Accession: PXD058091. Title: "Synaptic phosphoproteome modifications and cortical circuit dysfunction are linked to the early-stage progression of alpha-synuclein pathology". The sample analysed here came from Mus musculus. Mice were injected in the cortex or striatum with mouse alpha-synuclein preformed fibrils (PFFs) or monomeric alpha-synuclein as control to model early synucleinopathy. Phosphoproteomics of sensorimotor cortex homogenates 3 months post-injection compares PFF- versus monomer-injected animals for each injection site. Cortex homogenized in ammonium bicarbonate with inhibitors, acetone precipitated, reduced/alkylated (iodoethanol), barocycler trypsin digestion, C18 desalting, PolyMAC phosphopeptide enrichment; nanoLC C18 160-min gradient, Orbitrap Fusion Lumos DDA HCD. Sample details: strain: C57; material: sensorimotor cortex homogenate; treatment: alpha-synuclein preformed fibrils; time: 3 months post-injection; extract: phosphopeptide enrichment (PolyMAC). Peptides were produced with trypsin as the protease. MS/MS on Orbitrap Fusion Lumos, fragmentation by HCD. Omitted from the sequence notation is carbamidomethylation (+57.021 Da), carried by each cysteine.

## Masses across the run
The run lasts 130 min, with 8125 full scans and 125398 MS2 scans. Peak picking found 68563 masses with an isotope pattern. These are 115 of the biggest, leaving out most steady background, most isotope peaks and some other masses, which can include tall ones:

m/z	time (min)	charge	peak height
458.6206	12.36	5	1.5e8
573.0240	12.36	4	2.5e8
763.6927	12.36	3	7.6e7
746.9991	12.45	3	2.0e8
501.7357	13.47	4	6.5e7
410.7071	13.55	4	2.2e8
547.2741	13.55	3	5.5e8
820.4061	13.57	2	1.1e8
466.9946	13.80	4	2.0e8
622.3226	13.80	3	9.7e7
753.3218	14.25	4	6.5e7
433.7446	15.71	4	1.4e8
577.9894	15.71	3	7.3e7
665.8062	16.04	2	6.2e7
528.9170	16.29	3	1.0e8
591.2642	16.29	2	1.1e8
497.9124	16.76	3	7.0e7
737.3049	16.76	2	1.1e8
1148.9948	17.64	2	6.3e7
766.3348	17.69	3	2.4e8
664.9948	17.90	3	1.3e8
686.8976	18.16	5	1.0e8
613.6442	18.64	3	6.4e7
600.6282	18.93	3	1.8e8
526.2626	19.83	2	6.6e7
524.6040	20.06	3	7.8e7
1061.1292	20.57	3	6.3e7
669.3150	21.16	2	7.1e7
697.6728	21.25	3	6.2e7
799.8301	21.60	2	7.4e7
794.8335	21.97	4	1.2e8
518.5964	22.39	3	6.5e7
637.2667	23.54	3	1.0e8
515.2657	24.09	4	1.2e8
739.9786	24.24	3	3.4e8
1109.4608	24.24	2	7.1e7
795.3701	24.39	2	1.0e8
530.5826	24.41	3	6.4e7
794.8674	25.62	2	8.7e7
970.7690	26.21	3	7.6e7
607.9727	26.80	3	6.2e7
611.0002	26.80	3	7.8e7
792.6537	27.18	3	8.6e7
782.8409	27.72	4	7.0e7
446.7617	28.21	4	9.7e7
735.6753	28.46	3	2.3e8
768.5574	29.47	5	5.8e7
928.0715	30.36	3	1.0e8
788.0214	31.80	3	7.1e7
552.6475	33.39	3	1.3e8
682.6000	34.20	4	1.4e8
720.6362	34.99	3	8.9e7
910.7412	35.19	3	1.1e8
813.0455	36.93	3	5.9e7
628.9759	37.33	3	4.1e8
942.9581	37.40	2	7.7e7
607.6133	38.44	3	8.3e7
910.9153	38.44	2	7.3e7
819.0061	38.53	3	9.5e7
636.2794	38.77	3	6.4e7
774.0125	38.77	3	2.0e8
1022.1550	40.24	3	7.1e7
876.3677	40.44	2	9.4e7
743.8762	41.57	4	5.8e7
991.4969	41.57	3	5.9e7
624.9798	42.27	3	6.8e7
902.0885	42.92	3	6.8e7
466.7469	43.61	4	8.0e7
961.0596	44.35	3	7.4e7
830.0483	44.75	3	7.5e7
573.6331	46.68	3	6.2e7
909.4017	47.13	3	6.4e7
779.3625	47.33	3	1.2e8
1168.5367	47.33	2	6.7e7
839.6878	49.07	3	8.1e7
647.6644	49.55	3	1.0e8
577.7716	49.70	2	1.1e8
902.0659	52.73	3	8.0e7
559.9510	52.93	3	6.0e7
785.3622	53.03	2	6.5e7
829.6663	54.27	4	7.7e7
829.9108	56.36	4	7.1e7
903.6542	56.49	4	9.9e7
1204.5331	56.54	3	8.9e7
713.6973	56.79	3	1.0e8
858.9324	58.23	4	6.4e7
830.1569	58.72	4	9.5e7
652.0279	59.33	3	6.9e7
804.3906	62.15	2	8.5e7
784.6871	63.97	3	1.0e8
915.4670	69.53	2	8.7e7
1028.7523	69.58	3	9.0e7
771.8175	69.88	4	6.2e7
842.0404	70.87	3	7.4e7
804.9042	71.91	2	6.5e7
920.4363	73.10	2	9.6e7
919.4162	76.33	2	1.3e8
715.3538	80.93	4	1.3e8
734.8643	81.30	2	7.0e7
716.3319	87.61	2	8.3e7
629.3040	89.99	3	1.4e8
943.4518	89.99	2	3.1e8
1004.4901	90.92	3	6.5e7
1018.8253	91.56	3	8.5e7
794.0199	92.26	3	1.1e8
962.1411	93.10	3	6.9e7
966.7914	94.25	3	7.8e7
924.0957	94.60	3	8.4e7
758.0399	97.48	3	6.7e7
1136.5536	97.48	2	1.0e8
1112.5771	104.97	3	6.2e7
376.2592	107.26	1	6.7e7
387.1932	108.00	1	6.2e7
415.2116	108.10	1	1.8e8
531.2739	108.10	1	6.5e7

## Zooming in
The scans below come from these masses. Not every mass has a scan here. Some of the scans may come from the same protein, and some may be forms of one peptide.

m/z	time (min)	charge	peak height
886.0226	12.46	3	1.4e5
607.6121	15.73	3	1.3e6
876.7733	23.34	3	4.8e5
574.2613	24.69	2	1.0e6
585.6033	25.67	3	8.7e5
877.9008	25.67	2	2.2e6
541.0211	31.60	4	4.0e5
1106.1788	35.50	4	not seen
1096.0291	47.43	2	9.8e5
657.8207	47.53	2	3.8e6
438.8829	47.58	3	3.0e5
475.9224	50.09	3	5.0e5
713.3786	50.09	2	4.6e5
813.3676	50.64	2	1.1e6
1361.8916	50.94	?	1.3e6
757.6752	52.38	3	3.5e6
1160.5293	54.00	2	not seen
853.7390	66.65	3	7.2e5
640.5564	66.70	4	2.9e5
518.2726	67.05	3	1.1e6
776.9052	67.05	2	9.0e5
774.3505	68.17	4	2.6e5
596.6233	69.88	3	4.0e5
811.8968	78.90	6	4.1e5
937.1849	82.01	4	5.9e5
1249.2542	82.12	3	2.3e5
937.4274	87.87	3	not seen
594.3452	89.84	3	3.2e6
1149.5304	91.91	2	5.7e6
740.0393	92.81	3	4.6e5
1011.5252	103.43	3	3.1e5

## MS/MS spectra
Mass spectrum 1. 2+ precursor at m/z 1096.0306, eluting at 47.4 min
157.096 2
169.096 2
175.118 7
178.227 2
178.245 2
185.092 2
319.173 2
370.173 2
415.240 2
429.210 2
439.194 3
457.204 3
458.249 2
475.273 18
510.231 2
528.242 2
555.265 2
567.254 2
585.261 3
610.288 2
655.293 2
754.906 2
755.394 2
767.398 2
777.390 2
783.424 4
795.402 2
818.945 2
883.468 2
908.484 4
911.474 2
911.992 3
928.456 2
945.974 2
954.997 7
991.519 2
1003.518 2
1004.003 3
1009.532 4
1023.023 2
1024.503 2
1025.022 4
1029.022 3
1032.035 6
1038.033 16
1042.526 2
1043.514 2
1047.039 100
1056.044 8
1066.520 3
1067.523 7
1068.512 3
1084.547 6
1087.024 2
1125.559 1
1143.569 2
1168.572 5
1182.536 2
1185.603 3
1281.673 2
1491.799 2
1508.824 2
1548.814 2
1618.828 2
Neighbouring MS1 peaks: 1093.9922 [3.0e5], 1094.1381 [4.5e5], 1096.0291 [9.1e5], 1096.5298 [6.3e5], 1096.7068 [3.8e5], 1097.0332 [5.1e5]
What it could be:
* SPSGGAAGPLLTPSQS[Phospho]LDGSRR (about even)
* SPSGGAAGPLLTPS[Phospho]QSLDGSRR (about even)
Localization is not certain.
Ion assignments for the first candidate: {"y1": 175.118, "y4": 475.273, "y10": 1182.536, "b2": 185.092, "b6": 457.204, "b7": 528.242, "b8": 585.261, "b10": 795.402, "b11": 908.484, "b12": 1009.532, "y4-NH3": 458.249, "y10-H3PO4": 1084.547, "y11-H3PO4": 1185.603, "y14-H3PO4": 1508.824, "y14-H3PO4^2": 754.906, "y15-H3PO4^2": 783.424, "y16-H3PO4^2": 818.945, "y19-H3PO4^2": 911.474, "y20-H3PO4^2": 954.997, "y21-H3PO4^2": 1003.518, "y21-H2O^2": 1043.514, "b6-H2O": 439.194, "b7-H2O": 510.231, "b8-H2O": 567.254, "b10-H2O": 777.390, "b12-H2O": 991.519, "b18-H3PO4": 1618.828, "a2": 157.096, "a6": 429.210, "precursor-H3PO4^2": 1047.039, "precursor-H2O^2": 1087.024, "internal PSGGA": 370.173}

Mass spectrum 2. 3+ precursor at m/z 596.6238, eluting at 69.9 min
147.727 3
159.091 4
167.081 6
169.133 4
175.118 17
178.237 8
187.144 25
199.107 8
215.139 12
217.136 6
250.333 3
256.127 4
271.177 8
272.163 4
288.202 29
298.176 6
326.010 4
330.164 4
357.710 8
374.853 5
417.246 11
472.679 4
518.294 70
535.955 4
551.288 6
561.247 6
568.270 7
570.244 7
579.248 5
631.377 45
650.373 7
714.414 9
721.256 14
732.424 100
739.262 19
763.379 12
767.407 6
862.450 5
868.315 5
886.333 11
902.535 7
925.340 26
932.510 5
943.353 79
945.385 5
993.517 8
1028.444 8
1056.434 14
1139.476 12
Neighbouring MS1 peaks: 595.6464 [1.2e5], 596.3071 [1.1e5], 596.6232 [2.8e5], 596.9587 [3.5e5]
What it could be:
* EANHDGDFGITLTELR (almost certain)
Ion assignments: {"y1": 175.118, "y2": 288.202, "y3": 417.246, "y4": 518.294, "y5": 631.377, "y6": 732.424, "y8": 902.535, "b7": 739.262, "b8": 886.333, "b9": 943.353, "b10": 1056.434, "b11^2": 579.248, "y2-NH3": 271.177, "y6-H2O": 714.414, "y6-H2O^2": 357.710, "b7-H2O": 721.256, "b8-H2O": 868.315, "b9-H2O": 925.340, "b11-H2O": 1139.476, "b11-H2O^2": 570.244, "a10": 1028.444, "internal IT-CO": 187.144, "internal IT": 215.139}

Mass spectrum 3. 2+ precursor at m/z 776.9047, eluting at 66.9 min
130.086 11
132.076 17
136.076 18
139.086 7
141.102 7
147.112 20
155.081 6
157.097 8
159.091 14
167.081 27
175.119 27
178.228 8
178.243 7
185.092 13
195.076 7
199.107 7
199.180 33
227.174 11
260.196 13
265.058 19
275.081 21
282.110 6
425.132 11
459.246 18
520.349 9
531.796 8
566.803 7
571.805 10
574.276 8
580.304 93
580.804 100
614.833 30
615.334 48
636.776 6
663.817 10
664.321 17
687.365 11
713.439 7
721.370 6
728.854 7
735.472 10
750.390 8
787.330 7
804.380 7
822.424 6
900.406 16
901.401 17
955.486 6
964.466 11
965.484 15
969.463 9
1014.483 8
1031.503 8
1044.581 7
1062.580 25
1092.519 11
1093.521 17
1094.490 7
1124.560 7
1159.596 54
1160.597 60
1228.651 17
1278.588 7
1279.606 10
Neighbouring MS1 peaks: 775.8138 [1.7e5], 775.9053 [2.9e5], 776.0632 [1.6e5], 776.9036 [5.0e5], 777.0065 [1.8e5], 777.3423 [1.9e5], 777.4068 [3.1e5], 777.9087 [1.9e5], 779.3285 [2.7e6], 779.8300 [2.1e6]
What it could be:
* IIPS[Phospho]PDDSKFLLK (almost certain)
Ion assignments: {"y1": 147.112, "y2": 260.196, "y4": 520.349, "y6": 735.472, "y9": 1062.580, "y9^2": 531.796, "y11^2": 663.817, "b2": 227.174, "y1-NH3": 130.086, "y9-H2O": 1044.581, "y11-H3PO4": 1228.651, "y11-H3PO4^2": 614.833, "a2": 199.180}
Apparently also in the isolation window: NCWQNYLDFHR (2+, m/z 776.84): y1 175.119, b2 275.081, y3 459.246, y4 574.276, y7 964.466, y8 1092.519

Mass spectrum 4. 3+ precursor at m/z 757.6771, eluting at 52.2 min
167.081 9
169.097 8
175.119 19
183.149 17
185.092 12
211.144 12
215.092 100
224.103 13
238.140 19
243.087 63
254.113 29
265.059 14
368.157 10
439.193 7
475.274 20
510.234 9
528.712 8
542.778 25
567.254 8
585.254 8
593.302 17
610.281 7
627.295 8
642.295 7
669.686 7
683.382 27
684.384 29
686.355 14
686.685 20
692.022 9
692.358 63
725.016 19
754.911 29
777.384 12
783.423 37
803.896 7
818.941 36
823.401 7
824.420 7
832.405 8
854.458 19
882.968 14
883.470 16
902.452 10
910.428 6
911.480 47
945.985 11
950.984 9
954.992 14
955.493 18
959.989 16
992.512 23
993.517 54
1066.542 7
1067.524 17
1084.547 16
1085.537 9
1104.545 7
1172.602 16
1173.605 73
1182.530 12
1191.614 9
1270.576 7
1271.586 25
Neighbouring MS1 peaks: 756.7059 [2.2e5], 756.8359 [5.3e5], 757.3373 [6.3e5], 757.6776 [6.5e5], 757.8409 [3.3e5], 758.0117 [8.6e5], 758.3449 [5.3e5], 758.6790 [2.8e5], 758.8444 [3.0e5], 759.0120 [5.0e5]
What it could be:
* S[Phospho]PSGGAAGPLLTPS[Phospho]QSLDGSRR (about even)
* S[Phospho]PSGGAAGPLLTPSQS[Phospho]LDGSRR (about even)
* S[Phospho]PSGGAAGPLLT[Phospho]PSQSLDGSRR (less likely)
Localization is not certain.
Ion assignments for the first candidate: {"y1": 175.119, "y4": 475.274, "y4^2": 238.140, "y10": 1182.530, "y11^2": 642.295, "y14^2": 803.896, "y15^2": 832.405, "b2": 265.059, "y6-NH3": 686.355, "y10-H3PO4": 1084.547, "y10-H3PO4^2": 542.778, "y11-H3PO4^2": 593.302, "y14-H3PO4^2": 754.911, "y15-H3PO4^2": 783.423, "y15-H2O^2": 823.401, "y16-H3PO4^2": 818.941, "y17-H3PO4^2": 854.458, "y18-H3PO4^2": 882.968, "y19-H3PO4^2": 911.480, "y20-H3PO4^2": 954.992, "b2-H3PO4": 167.081, "b3-H3PO4": 254.113, "b5-H3PO4": 368.157, "b6-H3PO4": 439.193, "b7-H3PO4": 510.234, "b8-H3PO4": 567.254, "b10-H3PO4": 777.384, "precursor-H3PO4^3": 725.016, "y18-H3PO4^2 13C": 883.470, "y20-H3PO4^2 13C": 955.493}

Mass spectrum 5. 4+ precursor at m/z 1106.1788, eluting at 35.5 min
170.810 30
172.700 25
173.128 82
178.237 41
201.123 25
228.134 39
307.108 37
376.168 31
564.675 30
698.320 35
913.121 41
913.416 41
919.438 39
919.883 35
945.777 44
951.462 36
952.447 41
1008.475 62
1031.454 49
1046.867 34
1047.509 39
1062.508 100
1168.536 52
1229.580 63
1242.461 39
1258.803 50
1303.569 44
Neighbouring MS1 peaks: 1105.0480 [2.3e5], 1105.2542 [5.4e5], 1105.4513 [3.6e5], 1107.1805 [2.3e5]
What it could be: no confident match

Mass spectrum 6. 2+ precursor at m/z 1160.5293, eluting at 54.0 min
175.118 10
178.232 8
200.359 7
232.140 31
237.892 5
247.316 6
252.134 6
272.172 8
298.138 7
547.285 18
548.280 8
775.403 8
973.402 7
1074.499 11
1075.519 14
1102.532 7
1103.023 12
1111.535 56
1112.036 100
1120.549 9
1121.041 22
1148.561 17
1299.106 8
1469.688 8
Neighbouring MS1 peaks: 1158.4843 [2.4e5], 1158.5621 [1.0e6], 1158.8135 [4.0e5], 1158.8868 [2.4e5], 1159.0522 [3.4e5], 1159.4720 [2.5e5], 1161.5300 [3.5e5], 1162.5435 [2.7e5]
What it could be:
* TEQELPRPQS[Phospho]PSDLDSLDGR (more likely than not)
* T[Phospho]EQELPRPQSPSDLDSLDGR (less likely)
Localization is not certain.
Ion assignments for the first candidate: {"y1": 175.118, "y2": 232.140, "y5": 547.285, "y7": 775.403, "y10": 1074.499, "b10-H3PO4": 1148.561, "precursor-H3PO4^2": 1111.535, "precursor-H3PO4^2 13C": 1112.036}

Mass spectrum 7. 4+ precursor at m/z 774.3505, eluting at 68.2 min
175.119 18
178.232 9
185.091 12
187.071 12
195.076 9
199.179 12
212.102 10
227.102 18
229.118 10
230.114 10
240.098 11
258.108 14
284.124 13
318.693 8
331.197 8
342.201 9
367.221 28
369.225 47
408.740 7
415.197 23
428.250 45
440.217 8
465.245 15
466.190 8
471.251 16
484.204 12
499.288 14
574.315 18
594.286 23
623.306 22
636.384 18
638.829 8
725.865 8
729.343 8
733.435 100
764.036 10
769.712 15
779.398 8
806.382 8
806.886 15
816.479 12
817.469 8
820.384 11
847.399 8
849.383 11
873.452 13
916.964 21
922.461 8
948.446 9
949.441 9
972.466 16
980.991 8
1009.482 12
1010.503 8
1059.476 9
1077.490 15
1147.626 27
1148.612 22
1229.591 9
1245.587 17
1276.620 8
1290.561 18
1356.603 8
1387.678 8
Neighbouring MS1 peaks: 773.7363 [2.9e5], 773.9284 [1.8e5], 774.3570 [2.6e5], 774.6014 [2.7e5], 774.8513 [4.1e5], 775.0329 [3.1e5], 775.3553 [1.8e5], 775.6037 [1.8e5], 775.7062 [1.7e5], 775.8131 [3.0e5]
What it could be:
* LIDLEDSADVGEQPGEVGYSGS[Phospho]PAEAPPSK (more likely than not)
* LIDLEDSADVGEQPGEVGYS[Phospho]GSPAEAPPSK (less likely)
Localization is not certain.
Ion assignments for the first candidate: {"y3": 331.197, "y4": 428.250, "y5": 499.288, "b3": 342.201, "y8-NH3": 779.398, "y10-H3PO4": 922.461, "y15-H3PO4^2": 729.343, "y17-H3PO4^2": 806.382, "a2": 199.179, "y17-H3PO4^2 13C": 806.886}

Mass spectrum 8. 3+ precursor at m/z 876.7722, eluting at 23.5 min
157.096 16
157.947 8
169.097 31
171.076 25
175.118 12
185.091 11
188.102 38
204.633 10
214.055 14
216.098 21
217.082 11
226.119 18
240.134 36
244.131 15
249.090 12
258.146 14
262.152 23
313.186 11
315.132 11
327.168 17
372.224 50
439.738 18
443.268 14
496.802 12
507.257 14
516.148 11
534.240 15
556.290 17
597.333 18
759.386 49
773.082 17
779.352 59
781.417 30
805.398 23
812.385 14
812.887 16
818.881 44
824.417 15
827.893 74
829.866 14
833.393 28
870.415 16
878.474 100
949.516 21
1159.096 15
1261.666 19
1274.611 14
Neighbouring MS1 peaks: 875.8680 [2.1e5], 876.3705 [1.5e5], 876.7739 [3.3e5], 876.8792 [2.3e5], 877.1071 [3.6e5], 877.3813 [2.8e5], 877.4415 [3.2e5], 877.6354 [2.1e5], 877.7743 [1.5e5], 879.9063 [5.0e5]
What it could be:
* NTPAASTTQLKSS[Phospho]PSKAPPSGPAPAGK (less likely)
* NTPAASTTQLKSSPS[Phospho]KAPPSGPAPAGK (less likely)
* NTPAASTTQLKS[Phospho]SPSKAPPSGPAPAGK (less likely)
* NTPAAS[Phospho]TTQLKSSPSKAPPSGPAPAGK (less likely)
Localization is not certain.
Ion assignments for the first candidate: {"y4": 372.224, "y5": 443.268, "y7": 597.333, "y9": 781.417, "y10": 878.474, "y10^2": 439.738, "y11": 949.516, "y14": 1261.666, "b2": 216.098, "y3-NH3": 258.146, "y6-NH3^2": 262.152, "a2": 188.102, "internal GPA": 226.119, "internal PAA": 240.134, "internal PSK": 313.186, "internal PAAS": 327.168, "internal PPSGPA": 507.257}

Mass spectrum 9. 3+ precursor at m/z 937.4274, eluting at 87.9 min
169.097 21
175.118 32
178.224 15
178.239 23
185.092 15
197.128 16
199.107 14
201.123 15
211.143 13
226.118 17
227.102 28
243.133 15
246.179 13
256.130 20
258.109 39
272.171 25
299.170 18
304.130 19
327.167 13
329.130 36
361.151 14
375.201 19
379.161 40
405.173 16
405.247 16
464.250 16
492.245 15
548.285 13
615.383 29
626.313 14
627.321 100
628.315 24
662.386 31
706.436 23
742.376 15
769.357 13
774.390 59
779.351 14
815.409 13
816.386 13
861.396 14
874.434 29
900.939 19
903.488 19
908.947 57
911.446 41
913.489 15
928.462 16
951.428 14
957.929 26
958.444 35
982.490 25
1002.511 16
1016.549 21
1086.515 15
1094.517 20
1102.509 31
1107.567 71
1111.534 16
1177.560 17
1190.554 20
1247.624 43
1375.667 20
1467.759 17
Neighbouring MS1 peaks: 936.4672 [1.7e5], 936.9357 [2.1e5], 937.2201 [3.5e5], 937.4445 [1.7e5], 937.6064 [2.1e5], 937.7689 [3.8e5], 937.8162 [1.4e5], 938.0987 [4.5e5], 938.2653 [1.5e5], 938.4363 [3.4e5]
What it could be:
* SSFGIQEFPACIQAS[Phospho]PVHFPNGSPR (almost certain)
Ion assignments: {"y1": 175.118, "y2": 272.171, "y6": 627.321, "y7": 774.390, "y8": 911.446, "y10": 1107.567, "y17^2": 957.929, "b4": 379.161, "b5": 492.245, "y12-H3PO4": 1247.624, "y17-H3PO4^2": 908.947, "y18-H3PO4^2": 982.490, "b3-H2O": 304.130, "b4-H2O": 361.151, "b22-H3PO4^2": 1177.560, "a5": 464.250, "internal GIQ": 299.170, "internal PAC": 329.130}

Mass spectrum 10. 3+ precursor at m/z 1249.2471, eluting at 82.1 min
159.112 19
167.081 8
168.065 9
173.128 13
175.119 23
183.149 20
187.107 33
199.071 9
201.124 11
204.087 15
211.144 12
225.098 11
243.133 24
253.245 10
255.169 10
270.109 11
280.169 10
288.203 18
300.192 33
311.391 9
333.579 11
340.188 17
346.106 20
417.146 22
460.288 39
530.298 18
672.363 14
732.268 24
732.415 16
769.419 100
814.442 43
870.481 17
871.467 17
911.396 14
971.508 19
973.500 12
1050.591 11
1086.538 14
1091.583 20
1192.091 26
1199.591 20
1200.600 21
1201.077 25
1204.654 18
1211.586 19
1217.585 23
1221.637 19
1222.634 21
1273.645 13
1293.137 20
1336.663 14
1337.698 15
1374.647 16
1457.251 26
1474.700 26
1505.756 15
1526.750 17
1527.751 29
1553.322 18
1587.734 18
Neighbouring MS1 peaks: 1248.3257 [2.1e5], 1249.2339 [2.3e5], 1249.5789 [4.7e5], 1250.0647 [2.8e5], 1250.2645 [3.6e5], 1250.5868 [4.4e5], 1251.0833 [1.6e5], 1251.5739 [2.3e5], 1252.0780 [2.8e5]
What it could be:
* [Acetyl]-GDMANNSVAYS[Phospho]GVKNSLKEANHDGDFGITLTELR (less likely)
* [Acetyl]-GDMANNSVAYSGVKNS[Phospho]LKEANHDGDFGITLTELR (less likely)
* [Acetyl]-GDMANNSVAY[Phospho]SGVKNSLKEANHDGDFGITLTELR (less likely)
Localization is not certain.
Ion assignments for the first candidate: {"y1": 175.119, "y2": 288.203, "y6": 732.415, "y11": 1221.637, "y12": 1336.663, "b3": 346.106, "b4": 417.146, "b7": 732.268, "y11 13C": 1222.634}

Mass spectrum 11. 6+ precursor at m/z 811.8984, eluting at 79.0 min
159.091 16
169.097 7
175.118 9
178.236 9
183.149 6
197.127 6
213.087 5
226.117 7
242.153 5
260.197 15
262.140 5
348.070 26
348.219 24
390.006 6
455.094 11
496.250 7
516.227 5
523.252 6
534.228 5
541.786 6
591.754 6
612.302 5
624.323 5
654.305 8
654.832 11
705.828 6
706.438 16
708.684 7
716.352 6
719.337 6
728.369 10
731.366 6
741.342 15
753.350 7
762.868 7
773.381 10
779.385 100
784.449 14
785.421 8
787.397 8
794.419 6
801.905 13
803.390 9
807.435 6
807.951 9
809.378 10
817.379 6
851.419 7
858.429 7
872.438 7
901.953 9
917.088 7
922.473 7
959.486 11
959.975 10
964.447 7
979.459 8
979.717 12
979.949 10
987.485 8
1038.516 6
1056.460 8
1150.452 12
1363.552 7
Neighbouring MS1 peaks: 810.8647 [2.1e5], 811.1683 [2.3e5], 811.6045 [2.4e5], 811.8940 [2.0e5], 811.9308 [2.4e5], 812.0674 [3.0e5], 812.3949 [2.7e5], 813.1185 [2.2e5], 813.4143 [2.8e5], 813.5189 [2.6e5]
What it could be: no peptide assigned

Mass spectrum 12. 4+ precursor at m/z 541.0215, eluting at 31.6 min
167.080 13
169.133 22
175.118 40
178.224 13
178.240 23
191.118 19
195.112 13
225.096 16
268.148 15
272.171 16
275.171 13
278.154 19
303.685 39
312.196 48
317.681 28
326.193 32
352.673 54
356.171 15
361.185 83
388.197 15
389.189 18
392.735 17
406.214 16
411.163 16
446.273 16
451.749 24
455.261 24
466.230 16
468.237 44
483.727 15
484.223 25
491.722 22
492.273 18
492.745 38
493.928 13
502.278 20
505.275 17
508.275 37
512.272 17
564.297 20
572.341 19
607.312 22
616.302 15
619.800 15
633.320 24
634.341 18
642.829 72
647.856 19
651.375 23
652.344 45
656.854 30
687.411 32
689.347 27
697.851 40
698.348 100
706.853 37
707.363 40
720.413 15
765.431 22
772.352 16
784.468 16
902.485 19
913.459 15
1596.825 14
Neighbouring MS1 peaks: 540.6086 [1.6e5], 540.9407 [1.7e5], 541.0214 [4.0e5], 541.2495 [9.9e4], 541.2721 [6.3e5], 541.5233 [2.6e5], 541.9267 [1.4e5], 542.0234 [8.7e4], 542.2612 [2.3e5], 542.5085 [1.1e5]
What it could be:
* KKDT[Phospho]PVQASSHHLFVQMK (almost certain)
Ion assignments: {"y2": 278.154, "y3": 406.214, "y4": 505.275, "y5": 652.344, "y6": 765.431, "y7": 902.485, "y7^2": 451.749, "y10^2": 607.312, "y11^2": 642.829, "y12^2": 706.853, "y3-H2O": 388.197, "y3-NH3": 389.189, "y12-H2O^2": 697.851, "y12-NH3^2": 698.348, "b4-H3PO4": 455.261, "b6-H3PO4": 651.375, "b6-H3PO4^2": 326.193}

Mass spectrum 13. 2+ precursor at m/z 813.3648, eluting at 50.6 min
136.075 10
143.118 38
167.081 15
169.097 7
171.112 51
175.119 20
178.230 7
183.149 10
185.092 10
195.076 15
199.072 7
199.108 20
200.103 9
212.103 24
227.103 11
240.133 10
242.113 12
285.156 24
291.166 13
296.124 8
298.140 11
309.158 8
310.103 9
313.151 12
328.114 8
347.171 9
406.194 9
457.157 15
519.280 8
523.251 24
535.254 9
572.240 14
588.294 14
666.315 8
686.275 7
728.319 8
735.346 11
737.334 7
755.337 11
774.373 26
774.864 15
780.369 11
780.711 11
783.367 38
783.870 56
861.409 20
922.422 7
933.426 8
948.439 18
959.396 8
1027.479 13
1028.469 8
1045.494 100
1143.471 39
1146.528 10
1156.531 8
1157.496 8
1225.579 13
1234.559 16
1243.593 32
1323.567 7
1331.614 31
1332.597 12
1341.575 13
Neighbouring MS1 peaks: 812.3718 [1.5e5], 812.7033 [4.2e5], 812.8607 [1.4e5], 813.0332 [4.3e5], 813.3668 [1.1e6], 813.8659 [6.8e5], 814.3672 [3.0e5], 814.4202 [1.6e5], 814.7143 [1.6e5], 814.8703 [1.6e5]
What it could be:
* AVNPTPSSWS[Phospho]LDSGK (almost certain)
Ion assignments: {"y3": 291.166, "y4": 406.194, "y5": 519.280, "y6": 686.275, "y8": 959.396, "y10": 1143.471, "y10^2": 572.240, "y12": 1341.575, "y13^2": 728.319, "b2": 171.112, "b3": 285.156, "y6-H3PO4": 588.294, "y7-H3PO4": 774.373, "y8-H3PO4": 861.409, "y9-H3PO4": 948.439, "y10-H3PO4": 1045.494, "y10-H3PO4^2": 523.251, "y11-H3PO4": 1146.528, "y12-H3PO4": 1243.593, "y12-H2O": 1323.567, "a2": 143.118, "internal PS-H2O": 167.081, "internal PS": 185.092, "internal PT": 199.108, "internal NP": 212.103, "internal NPT": 313.151}

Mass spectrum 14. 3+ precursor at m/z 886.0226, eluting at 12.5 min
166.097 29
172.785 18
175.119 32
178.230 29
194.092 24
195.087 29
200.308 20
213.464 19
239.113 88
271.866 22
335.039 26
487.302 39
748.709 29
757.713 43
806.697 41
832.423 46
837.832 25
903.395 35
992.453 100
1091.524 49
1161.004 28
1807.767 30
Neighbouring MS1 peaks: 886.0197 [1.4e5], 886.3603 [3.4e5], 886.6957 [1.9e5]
What it could be:
* HTPNTSDNEGS[Phospho]DTEVCGSNSPSKR (about even)
* HTPNTS[Phospho]DNEGSDTEVCGSNSPSKR (less likely)
* HTPNTSDNEGSDT[Phospho]EVCGSNSPSKR (less likely)
* HTPNT[Phospho]SDNEGSDTEVCGSNSPSKR (less likely)
Localization is not certain.
Ion assignments for the first candidate: {"y1": 175.119, "y4": 487.302, "y8": 832.423, "y9": 992.453, "y10": 1091.524, "b2": 239.113, "y17-H3PO4^2": 903.395}

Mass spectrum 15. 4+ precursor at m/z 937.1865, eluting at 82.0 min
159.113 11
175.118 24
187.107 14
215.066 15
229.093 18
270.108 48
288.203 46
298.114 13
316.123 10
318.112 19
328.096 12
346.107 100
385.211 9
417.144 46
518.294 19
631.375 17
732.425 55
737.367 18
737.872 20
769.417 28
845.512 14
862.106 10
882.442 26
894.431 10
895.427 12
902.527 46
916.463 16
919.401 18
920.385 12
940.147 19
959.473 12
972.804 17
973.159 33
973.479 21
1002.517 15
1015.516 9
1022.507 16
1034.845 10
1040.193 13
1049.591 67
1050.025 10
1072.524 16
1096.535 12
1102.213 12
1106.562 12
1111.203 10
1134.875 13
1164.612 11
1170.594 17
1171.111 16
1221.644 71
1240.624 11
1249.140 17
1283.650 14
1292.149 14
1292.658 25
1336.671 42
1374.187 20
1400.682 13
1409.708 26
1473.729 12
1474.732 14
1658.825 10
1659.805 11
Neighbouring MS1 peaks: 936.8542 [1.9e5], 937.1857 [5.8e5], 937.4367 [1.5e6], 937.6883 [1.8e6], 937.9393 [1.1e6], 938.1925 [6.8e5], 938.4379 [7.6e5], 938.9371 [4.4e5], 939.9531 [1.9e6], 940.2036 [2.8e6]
Compared with scan 2, this peptide measures about 1957.87 Da heavier. The peaks in common include scan 2's y1, y2, y4, y5, y6 and y8.
What it could be:
* [Acetyl]-GDMANNSVAYSGVKNS[Phospho]LKEANHDGDFGITLTELR (highly likely)
* [Acetyl]-GDMANNS[Phospho]VAYSGVKNSLKEANHDGDFGITLTELR (less likely)
Localization is not certain.
Ion assignments for the first candidate: {"y1": 175.118, "y2": 288.203, "y4": 518.294, "y5": 631.375, "y6": 732.425, "y7": 845.512, "y8": 902.527, "y9": 1049.591, "y10": 1164.612, "y11": 1221.644, "y12": 1336.671, "y13": 1473.729, "y13^2": 737.367, "y15": 1658.825, "y16^2": 894.431, "y29^3": 1072.524, "b2": 215.066, "b3": 346.107, "b4": 417.144, "y20-H3PO4^2": 1106.562, "y21-H3PO4^2": 1170.594, "y24-H3PO4^2": 1292.149, "b3-H2O": 328.096, "a3": 318.112, "internal SV-CO": 159.113, "internal SV": 187.107, "internal NN": 229.093, "internal NNS-H2O": 298.114, "internal NNS": 316.123, "y13^2 13C": 737.872, "y24-H3PO4^2 13C": 1292.658, "y13 13C": 1474.732}

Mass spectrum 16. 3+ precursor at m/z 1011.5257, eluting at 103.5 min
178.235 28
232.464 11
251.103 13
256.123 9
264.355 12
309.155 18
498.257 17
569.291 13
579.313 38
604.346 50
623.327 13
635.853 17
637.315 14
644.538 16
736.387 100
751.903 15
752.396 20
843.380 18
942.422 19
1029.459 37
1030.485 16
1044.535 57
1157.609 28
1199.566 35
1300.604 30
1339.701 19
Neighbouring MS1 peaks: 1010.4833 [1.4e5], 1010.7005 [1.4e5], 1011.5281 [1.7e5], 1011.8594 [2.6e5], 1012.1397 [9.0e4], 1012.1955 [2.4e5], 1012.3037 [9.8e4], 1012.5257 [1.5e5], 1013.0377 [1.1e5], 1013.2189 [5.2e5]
What it could be:
* VPEPEAIPPNILSYLVTGISVNCAYTSK (highly likely)
Ion assignments: {"y4": 498.257, "y5": 569.291, "y7": 843.380, "y8": 942.422, "y9": 1029.459, "y11": 1199.566, "y12": 1300.604, "b7": 736.387, "b10": 1044.535, "b11": 1157.609, "b13-H2O": 1339.701, "internal SY": 251.103, "internal PPN": 309.155, "internal PEPEAI": 637.315}

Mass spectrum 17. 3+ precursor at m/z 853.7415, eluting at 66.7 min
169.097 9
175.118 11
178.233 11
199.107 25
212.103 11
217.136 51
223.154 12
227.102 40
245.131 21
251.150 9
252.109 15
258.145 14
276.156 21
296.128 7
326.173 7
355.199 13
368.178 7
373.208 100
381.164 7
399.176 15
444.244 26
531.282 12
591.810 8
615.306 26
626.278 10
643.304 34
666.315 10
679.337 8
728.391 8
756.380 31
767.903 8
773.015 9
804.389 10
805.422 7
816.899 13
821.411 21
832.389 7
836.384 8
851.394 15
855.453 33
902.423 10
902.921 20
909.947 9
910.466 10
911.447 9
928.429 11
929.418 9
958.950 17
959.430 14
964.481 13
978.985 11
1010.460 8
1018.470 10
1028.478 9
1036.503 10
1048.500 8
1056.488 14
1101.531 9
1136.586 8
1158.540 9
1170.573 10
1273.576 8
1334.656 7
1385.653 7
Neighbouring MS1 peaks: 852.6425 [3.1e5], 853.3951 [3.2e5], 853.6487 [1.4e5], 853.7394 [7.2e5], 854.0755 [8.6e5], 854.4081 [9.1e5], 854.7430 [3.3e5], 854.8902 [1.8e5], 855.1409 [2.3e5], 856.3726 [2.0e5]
What it could be:
* MLFNHIGDGALPRS[Phospho]DPNLSAPEK (highly likely)
Ion assignments: {"y2": 276.156, "y3": 373.208, "y4": 444.244, "y5": 531.282, "y8": 855.453, "y17^2": 902.423, "y18^2": 958.950, "b2": 245.131, "b5": 643.304, "b6": 756.380, "b8": 928.429, "b10": 1056.488, "y2-H2O": 258.145, "y3-H2O": 355.199, "y19-H2O^2": 1018.470, "b5-NH3": 626.278, "a2": 217.136, "a5": 615.306, "a6": 728.391, "internal AP": 169.097, "internal PE-CO": 199.107, "internal PN": 212.103, "internal HI-CO": 223.154, "internal PE": 227.102, "internal HI": 251.150, "internal NH": 252.109, "internal FNH": 399.176, "y17^2 13C": 902.921}

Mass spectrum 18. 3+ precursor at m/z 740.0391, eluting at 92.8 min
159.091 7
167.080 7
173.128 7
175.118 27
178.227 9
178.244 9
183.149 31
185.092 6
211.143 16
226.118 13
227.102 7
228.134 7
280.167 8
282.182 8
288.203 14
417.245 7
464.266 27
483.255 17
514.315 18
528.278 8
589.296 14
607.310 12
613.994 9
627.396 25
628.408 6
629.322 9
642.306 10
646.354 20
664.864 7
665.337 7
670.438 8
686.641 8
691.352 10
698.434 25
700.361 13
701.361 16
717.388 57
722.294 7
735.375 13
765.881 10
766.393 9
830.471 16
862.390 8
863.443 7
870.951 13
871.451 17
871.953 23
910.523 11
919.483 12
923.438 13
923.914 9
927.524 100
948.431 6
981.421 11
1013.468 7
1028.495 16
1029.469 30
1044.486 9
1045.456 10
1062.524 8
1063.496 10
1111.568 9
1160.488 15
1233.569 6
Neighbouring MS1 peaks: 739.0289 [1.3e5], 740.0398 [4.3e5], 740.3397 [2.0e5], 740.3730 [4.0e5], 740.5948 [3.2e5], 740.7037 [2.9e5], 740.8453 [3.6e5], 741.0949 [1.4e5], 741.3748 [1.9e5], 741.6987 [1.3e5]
What it could be:
* EPT[Phospho]PSIASDISLPIATQELR (less likely)
* EPTPS[Phospho]IASDISLPIATQELR (less likely)
* EPTPSIAS[Phospho]DISLPIATQELR (less likely)
* EPTPSIASDIS[Phospho]LPIATQELR (less likely)
Localization is not certain.
Ion assignments for the first candidate: {"y1": 175.118, "y2": 288.203, "y3": 417.245, "y5": 646.354, "y6": 717.388, "y7": 830.471, "y8": 927.524, "y8^2": 464.266, "b2": 227.102, "y4-NH3": 528.278, "y5-NH3": 629.322, "y6-NH3": 700.361, "b6-H3PO4": 607.310, "b11-H2O": 1160.488, "internal PIA": 282.182}

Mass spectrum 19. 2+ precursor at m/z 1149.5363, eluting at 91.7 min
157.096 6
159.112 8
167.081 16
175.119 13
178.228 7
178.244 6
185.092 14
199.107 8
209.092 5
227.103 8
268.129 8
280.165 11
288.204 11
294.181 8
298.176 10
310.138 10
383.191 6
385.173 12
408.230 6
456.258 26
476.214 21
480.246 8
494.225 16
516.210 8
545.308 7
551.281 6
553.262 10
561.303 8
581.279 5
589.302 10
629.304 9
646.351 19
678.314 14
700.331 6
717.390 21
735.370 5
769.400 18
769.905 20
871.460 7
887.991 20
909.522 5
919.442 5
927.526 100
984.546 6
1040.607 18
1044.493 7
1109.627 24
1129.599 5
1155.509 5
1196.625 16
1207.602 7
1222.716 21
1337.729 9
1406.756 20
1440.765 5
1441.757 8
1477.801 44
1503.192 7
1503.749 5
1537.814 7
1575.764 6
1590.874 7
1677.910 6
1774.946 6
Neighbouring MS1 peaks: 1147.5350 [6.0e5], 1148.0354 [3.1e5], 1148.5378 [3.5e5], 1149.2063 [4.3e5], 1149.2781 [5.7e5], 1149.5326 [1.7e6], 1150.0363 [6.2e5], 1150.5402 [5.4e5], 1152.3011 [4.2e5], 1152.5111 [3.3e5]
What it could be:
* EPTPSIAS[Phospho]DIS[Phospho]LPIATQELR (about even)
* EPT[Phospho]PSIASDIS[Phospho]LPIATQELR (less likely)
* EPTPS[Phospho]IASDIS[Phospho]LPIATQELR (less likely)
Localization is not certain.
Ion assignments for the first candidate: {"y1": 175.119, "y2": 288.204, "y4": 545.308, "y5": 646.351, "y6": 717.390, "y8": 927.526, "y9": 1040.607, "y10": 1207.602, "b2": 227.103, "y8-H2O": 909.522, "y10-H3PO4": 1109.627, "y11-H3PO4": 1222.716, "y12-H3PO4": 1337.729, "y14-H3PO4": 1575.764, "b2-H2O": 209.092, "b3-H2O": 310.138, "b5-H2O": 494.225, "a2": 199.107, "internal PSI-H2O": 280.165, "internal PSI": 298.176, "internal PTPS": 383.191}

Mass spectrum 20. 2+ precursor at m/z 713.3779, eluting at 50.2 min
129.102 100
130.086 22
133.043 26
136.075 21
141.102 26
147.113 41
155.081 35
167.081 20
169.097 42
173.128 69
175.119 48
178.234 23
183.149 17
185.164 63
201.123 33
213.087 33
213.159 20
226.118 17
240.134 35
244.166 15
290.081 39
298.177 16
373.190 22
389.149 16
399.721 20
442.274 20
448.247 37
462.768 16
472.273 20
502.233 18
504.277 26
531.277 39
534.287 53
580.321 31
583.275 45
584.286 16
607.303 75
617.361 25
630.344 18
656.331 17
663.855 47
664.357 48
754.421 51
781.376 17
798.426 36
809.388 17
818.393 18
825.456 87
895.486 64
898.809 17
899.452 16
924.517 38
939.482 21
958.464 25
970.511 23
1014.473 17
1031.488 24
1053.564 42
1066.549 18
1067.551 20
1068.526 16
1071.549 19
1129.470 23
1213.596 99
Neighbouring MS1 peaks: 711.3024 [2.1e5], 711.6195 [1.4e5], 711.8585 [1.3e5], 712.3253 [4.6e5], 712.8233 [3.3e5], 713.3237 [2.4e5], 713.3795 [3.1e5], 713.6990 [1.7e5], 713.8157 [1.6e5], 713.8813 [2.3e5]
What it could be:
* VICEVAHITLDR (almost certain)
Ion assignments: {"y1": 175.119, "y4": 504.277, "y5": 617.361, "y6": 754.421, "y7": 825.456, "y8": 924.517, "y8^2": 462.768, "y9": 1053.564, "y10": 1213.596, "y10^2": 607.303, "b2": 213.159, "b3": 373.190, "b4": 502.233, "b7": 809.388, "a2": 185.164, "internal CEV": 389.149, "immonium C(cam)": 133.043}

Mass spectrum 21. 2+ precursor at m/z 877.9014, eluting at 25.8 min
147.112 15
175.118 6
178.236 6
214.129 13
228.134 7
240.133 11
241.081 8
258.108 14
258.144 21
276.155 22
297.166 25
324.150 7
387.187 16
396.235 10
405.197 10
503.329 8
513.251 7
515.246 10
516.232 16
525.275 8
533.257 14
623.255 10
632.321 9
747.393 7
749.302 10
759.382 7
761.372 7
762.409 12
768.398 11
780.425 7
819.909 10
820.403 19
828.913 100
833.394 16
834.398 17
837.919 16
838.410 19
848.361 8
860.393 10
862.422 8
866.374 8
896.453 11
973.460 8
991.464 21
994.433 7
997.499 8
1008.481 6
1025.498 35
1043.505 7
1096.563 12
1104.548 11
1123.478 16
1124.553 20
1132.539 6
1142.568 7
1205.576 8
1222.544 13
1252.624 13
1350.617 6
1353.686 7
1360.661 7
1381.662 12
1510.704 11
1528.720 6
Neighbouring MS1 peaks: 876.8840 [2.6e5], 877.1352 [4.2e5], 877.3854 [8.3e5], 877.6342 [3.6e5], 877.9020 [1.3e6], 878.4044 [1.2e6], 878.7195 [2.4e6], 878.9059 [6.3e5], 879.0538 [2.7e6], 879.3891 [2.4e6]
What it could be:
* RGT[Phospho]VEGSVQEVQEEK (almost certain)
Ion assignments: {"y1": 147.112, "y2": 276.155, "y3": 405.197, "y4": 533.257, "y5": 632.321, "y6": 761.372, "y10": 1132.539, "y12": 1360.661, "b2": 214.129, "b5": 623.255, "b8": 866.374, "b9": 994.433, "b10": 1123.478, "b11": 1222.544, "b12": 1350.617, "y2-H2O": 258.144, "y3-H2O": 387.187, "y4-H2O": 515.246, "y4-NH3": 516.232, "b3-H3PO4": 297.166, "b4-H3PO4": 396.235, "b5-H3PO4": 525.275, "b7-H2O": 749.302, "b8-H3PO4": 768.398, "b8-H2O": 848.361, "b9-H3PO4": 896.453, "b10-H3PO4": 1025.498, "b10-H3PO4^2": 513.251, "b12-H3PO4": 1252.624, "b13-H3PO4": 1381.662, "b14-H3PO4": 1510.704, "precursor-H3PO4^2": 828.913, "internal VQ": 228.134, "internal QE": 258.108}

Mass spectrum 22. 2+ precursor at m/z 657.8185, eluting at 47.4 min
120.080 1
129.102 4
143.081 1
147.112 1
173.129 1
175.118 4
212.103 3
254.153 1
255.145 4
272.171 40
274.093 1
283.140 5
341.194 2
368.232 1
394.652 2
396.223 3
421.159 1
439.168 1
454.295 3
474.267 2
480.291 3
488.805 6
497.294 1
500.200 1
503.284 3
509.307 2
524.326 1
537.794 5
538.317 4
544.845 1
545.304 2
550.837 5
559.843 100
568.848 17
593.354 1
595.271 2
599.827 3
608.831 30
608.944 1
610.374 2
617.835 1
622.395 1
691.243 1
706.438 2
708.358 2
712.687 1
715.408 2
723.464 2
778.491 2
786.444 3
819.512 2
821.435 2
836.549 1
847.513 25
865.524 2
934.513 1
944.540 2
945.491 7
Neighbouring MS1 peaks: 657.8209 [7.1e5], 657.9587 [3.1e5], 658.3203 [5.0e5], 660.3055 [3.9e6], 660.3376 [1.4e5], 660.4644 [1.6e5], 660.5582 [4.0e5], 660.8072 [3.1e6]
What it could be:
* AAS[Phospho]ALLLRS[Phospho]PR (almost certain)
Ion assignments: {"y1": 175.118, "y2": 272.171, "y3": 439.168, "y4": 595.271, "y5": 708.358, "y6": 821.435, "y7": 934.513, "y8^2": 503.284, "b2": 143.081, "y2-NH3": 255.145, "y3-H3PO4": 341.194, "y3-H2O": 421.159, "y4-H3PO4": 497.294, "y5-H3PO4": 610.374, "y6-H3PO4": 723.464, "y7-H3PO4": 836.549, "y8-H3PO4^2": 454.295, "y9-H3PO4^2": 537.794, "b3-H3PO4": 212.103, "b4-H3PO4": 283.140, "b5-H3PO4": 396.223, "b6-H3PO4": 509.307, "b7-H3PO4": 622.395, "b8-H3PO4": 778.491, "b9-H3PO4": 945.491, "precursor-H3PO4^2": 608.831}

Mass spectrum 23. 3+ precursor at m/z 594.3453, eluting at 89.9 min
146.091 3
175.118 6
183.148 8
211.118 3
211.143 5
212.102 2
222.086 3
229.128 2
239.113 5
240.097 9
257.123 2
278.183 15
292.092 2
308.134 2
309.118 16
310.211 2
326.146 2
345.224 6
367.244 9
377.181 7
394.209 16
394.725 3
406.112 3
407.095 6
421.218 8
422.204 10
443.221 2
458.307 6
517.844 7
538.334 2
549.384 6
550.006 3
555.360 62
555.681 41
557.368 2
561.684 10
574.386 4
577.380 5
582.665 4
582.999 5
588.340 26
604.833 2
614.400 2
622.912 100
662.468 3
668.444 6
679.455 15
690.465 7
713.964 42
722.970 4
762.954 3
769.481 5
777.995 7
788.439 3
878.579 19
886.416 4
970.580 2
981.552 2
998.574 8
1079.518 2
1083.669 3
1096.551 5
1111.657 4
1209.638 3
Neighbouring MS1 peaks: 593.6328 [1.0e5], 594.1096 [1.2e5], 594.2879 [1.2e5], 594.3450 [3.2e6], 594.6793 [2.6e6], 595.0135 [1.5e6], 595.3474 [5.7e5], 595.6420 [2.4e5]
What it could be:
* QQS[Phospho]LPLRPIIPLVAR (almost certain)
Ion assignments: {"y1": 175.118, "y3": 345.224, "y4": 458.307, "y5": 555.360, "y5^2": 278.183, "y6": 668.444, "y8": 878.579, "y9^2": 517.844, "y10^2": 574.386, "y11^2": 622.912, "y12^2": 679.455, "y13^2": 762.954, "b2": 257.123, "y5-NH3": 538.334, "y11-NH3^2": 614.400, "y13-H3PO4^2": 713.964, "y14-H3PO4^2": 777.995, "b2-H2O": 239.113, "b2-NH3": 240.097, "b3-H3PO4": 326.146, "b3-H2O": 406.112, "b3-NH3": 407.095, "b7-NH3": 886.416, "b7-H2O^2": 443.221, "b9-NH3": 1096.551, "b10-NH3": 1209.638, "b10-H2O^2": 604.833, "a2": 229.128, "precursor-H3PO4^3": 561.684, "precursor-H2O^3": 588.340, "internal LP-CO": 183.148, "internal LP": 211.143, "internal PLV": 310.211, "internal PLR": 367.244, "internal PLRPI": 577.380, "internal PLRPII": 690.465}

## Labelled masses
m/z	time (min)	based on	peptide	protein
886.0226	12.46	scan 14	HTPNTSDNEGS[Phospho]DTEVCGSNSPSKR (site uncertain)	Pdzd8
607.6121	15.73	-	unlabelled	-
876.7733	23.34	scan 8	NTPAASTTQLKSS[Phospho]PSKAPPSGPAPAGK (site uncertain)	Cc2d1a
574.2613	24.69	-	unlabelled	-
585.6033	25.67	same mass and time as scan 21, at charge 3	RGT[Phospho]VEGSVQEVQEEK	Phf24
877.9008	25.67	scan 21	RGT[Phospho]VEGSVQEVQEEK	Phf24
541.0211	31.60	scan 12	KKDT[Phospho]PVQASSHHLFVQMK	Dock4
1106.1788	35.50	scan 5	unlabelled	-
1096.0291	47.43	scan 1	SPSGGAAGPLLTPSQS[Phospho]LDGSRR (site uncertain)	Kctd12
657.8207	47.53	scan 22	AAS[Phospho]ALLLRS[Phospho]PR	Iscu
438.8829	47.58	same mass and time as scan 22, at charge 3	AAS[Phospho]ALLLRS[Phospho]PR	Iscu
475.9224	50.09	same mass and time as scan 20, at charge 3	VICEVAHITLDR	Sirpa
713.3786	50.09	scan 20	VICEVAHITLDR	Sirpa
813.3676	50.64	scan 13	AVNPTPSSWS[Phospho]LDSGK	Dock4
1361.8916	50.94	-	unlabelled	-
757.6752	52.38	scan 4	S[Phospho]PSGGAAGPLLTPS[Phospho]QSLDGSRR (site uncertain)	Kctd12
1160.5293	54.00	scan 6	TEQELPRPQS[Phospho]PSDLDSLDGR (site uncertain)	Atn1
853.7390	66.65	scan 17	MLFNHIGDGALPRS[Phospho]DPNLSAPEK	Dock4
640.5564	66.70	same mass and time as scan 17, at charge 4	MLFNHIGDGALPRS[Phospho]DPNLSAPEK	Dock4
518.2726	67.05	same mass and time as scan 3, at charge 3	IIPS[Phospho]PDDSKFLLK	Inpp5f
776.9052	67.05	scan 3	IIPS[Phospho]PDDSKFLLK	Inpp5f
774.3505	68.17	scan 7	LIDLEDSADVGEQPGEVGYSGS[Phospho]PAEAPPSK (site uncertain)	Reps1
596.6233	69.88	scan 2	EANHDGDFGITLTELR	Atp2b1
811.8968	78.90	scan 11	unlabelled	-
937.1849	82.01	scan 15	[Acetyl]-GDMANNSVAYSGVKNS[Phospho]LKEANHDGDFGITLTELR (site uncertain)	Atp2b1
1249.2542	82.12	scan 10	[Acetyl]-GDMANNSVAYS[Phospho]GVKNSLKEANHDGDFGITLTELR (only a guess)	Atp2b1, if the peptide is right
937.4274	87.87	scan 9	SSFGIQEFPACIQAS[Phospho]PVHFPNGSPR	Dock4
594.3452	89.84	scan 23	QQS[Phospho]LPLRPIIPLVAR	Tbc1d22b
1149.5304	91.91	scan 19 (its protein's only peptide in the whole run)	EPTPSIAS[Phospho]DIS[Phospho]LPIATQELR (site uncertain)	Esyt2 (rests on one peptide)
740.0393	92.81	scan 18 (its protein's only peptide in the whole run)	EPT[Phospho]PSIASDISLPIATQELR (site uncertain)	Esyt2 (rests on one peptide)
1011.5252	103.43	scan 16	VPEPEAIPPNILSYLVTGISVNCAYTSK	Atp2b1

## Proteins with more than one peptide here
- Scans 2, 15 and 16: 3 peptides of Plasma membrane calcium-transporting ATPase 1 (Atp2b1, G5E829). These scans cover residues 2-35 and 500-527 of its 1220 residues. Scan 10 may belong here too.
- Scans 9, 12, 13 and 17: 4 peptides of Dedicator of cytokinesis protein 4 (Dock4, P59764). These scans cover residues 190-207, 1594-1618 and 1746-1783 of its 1978 residues.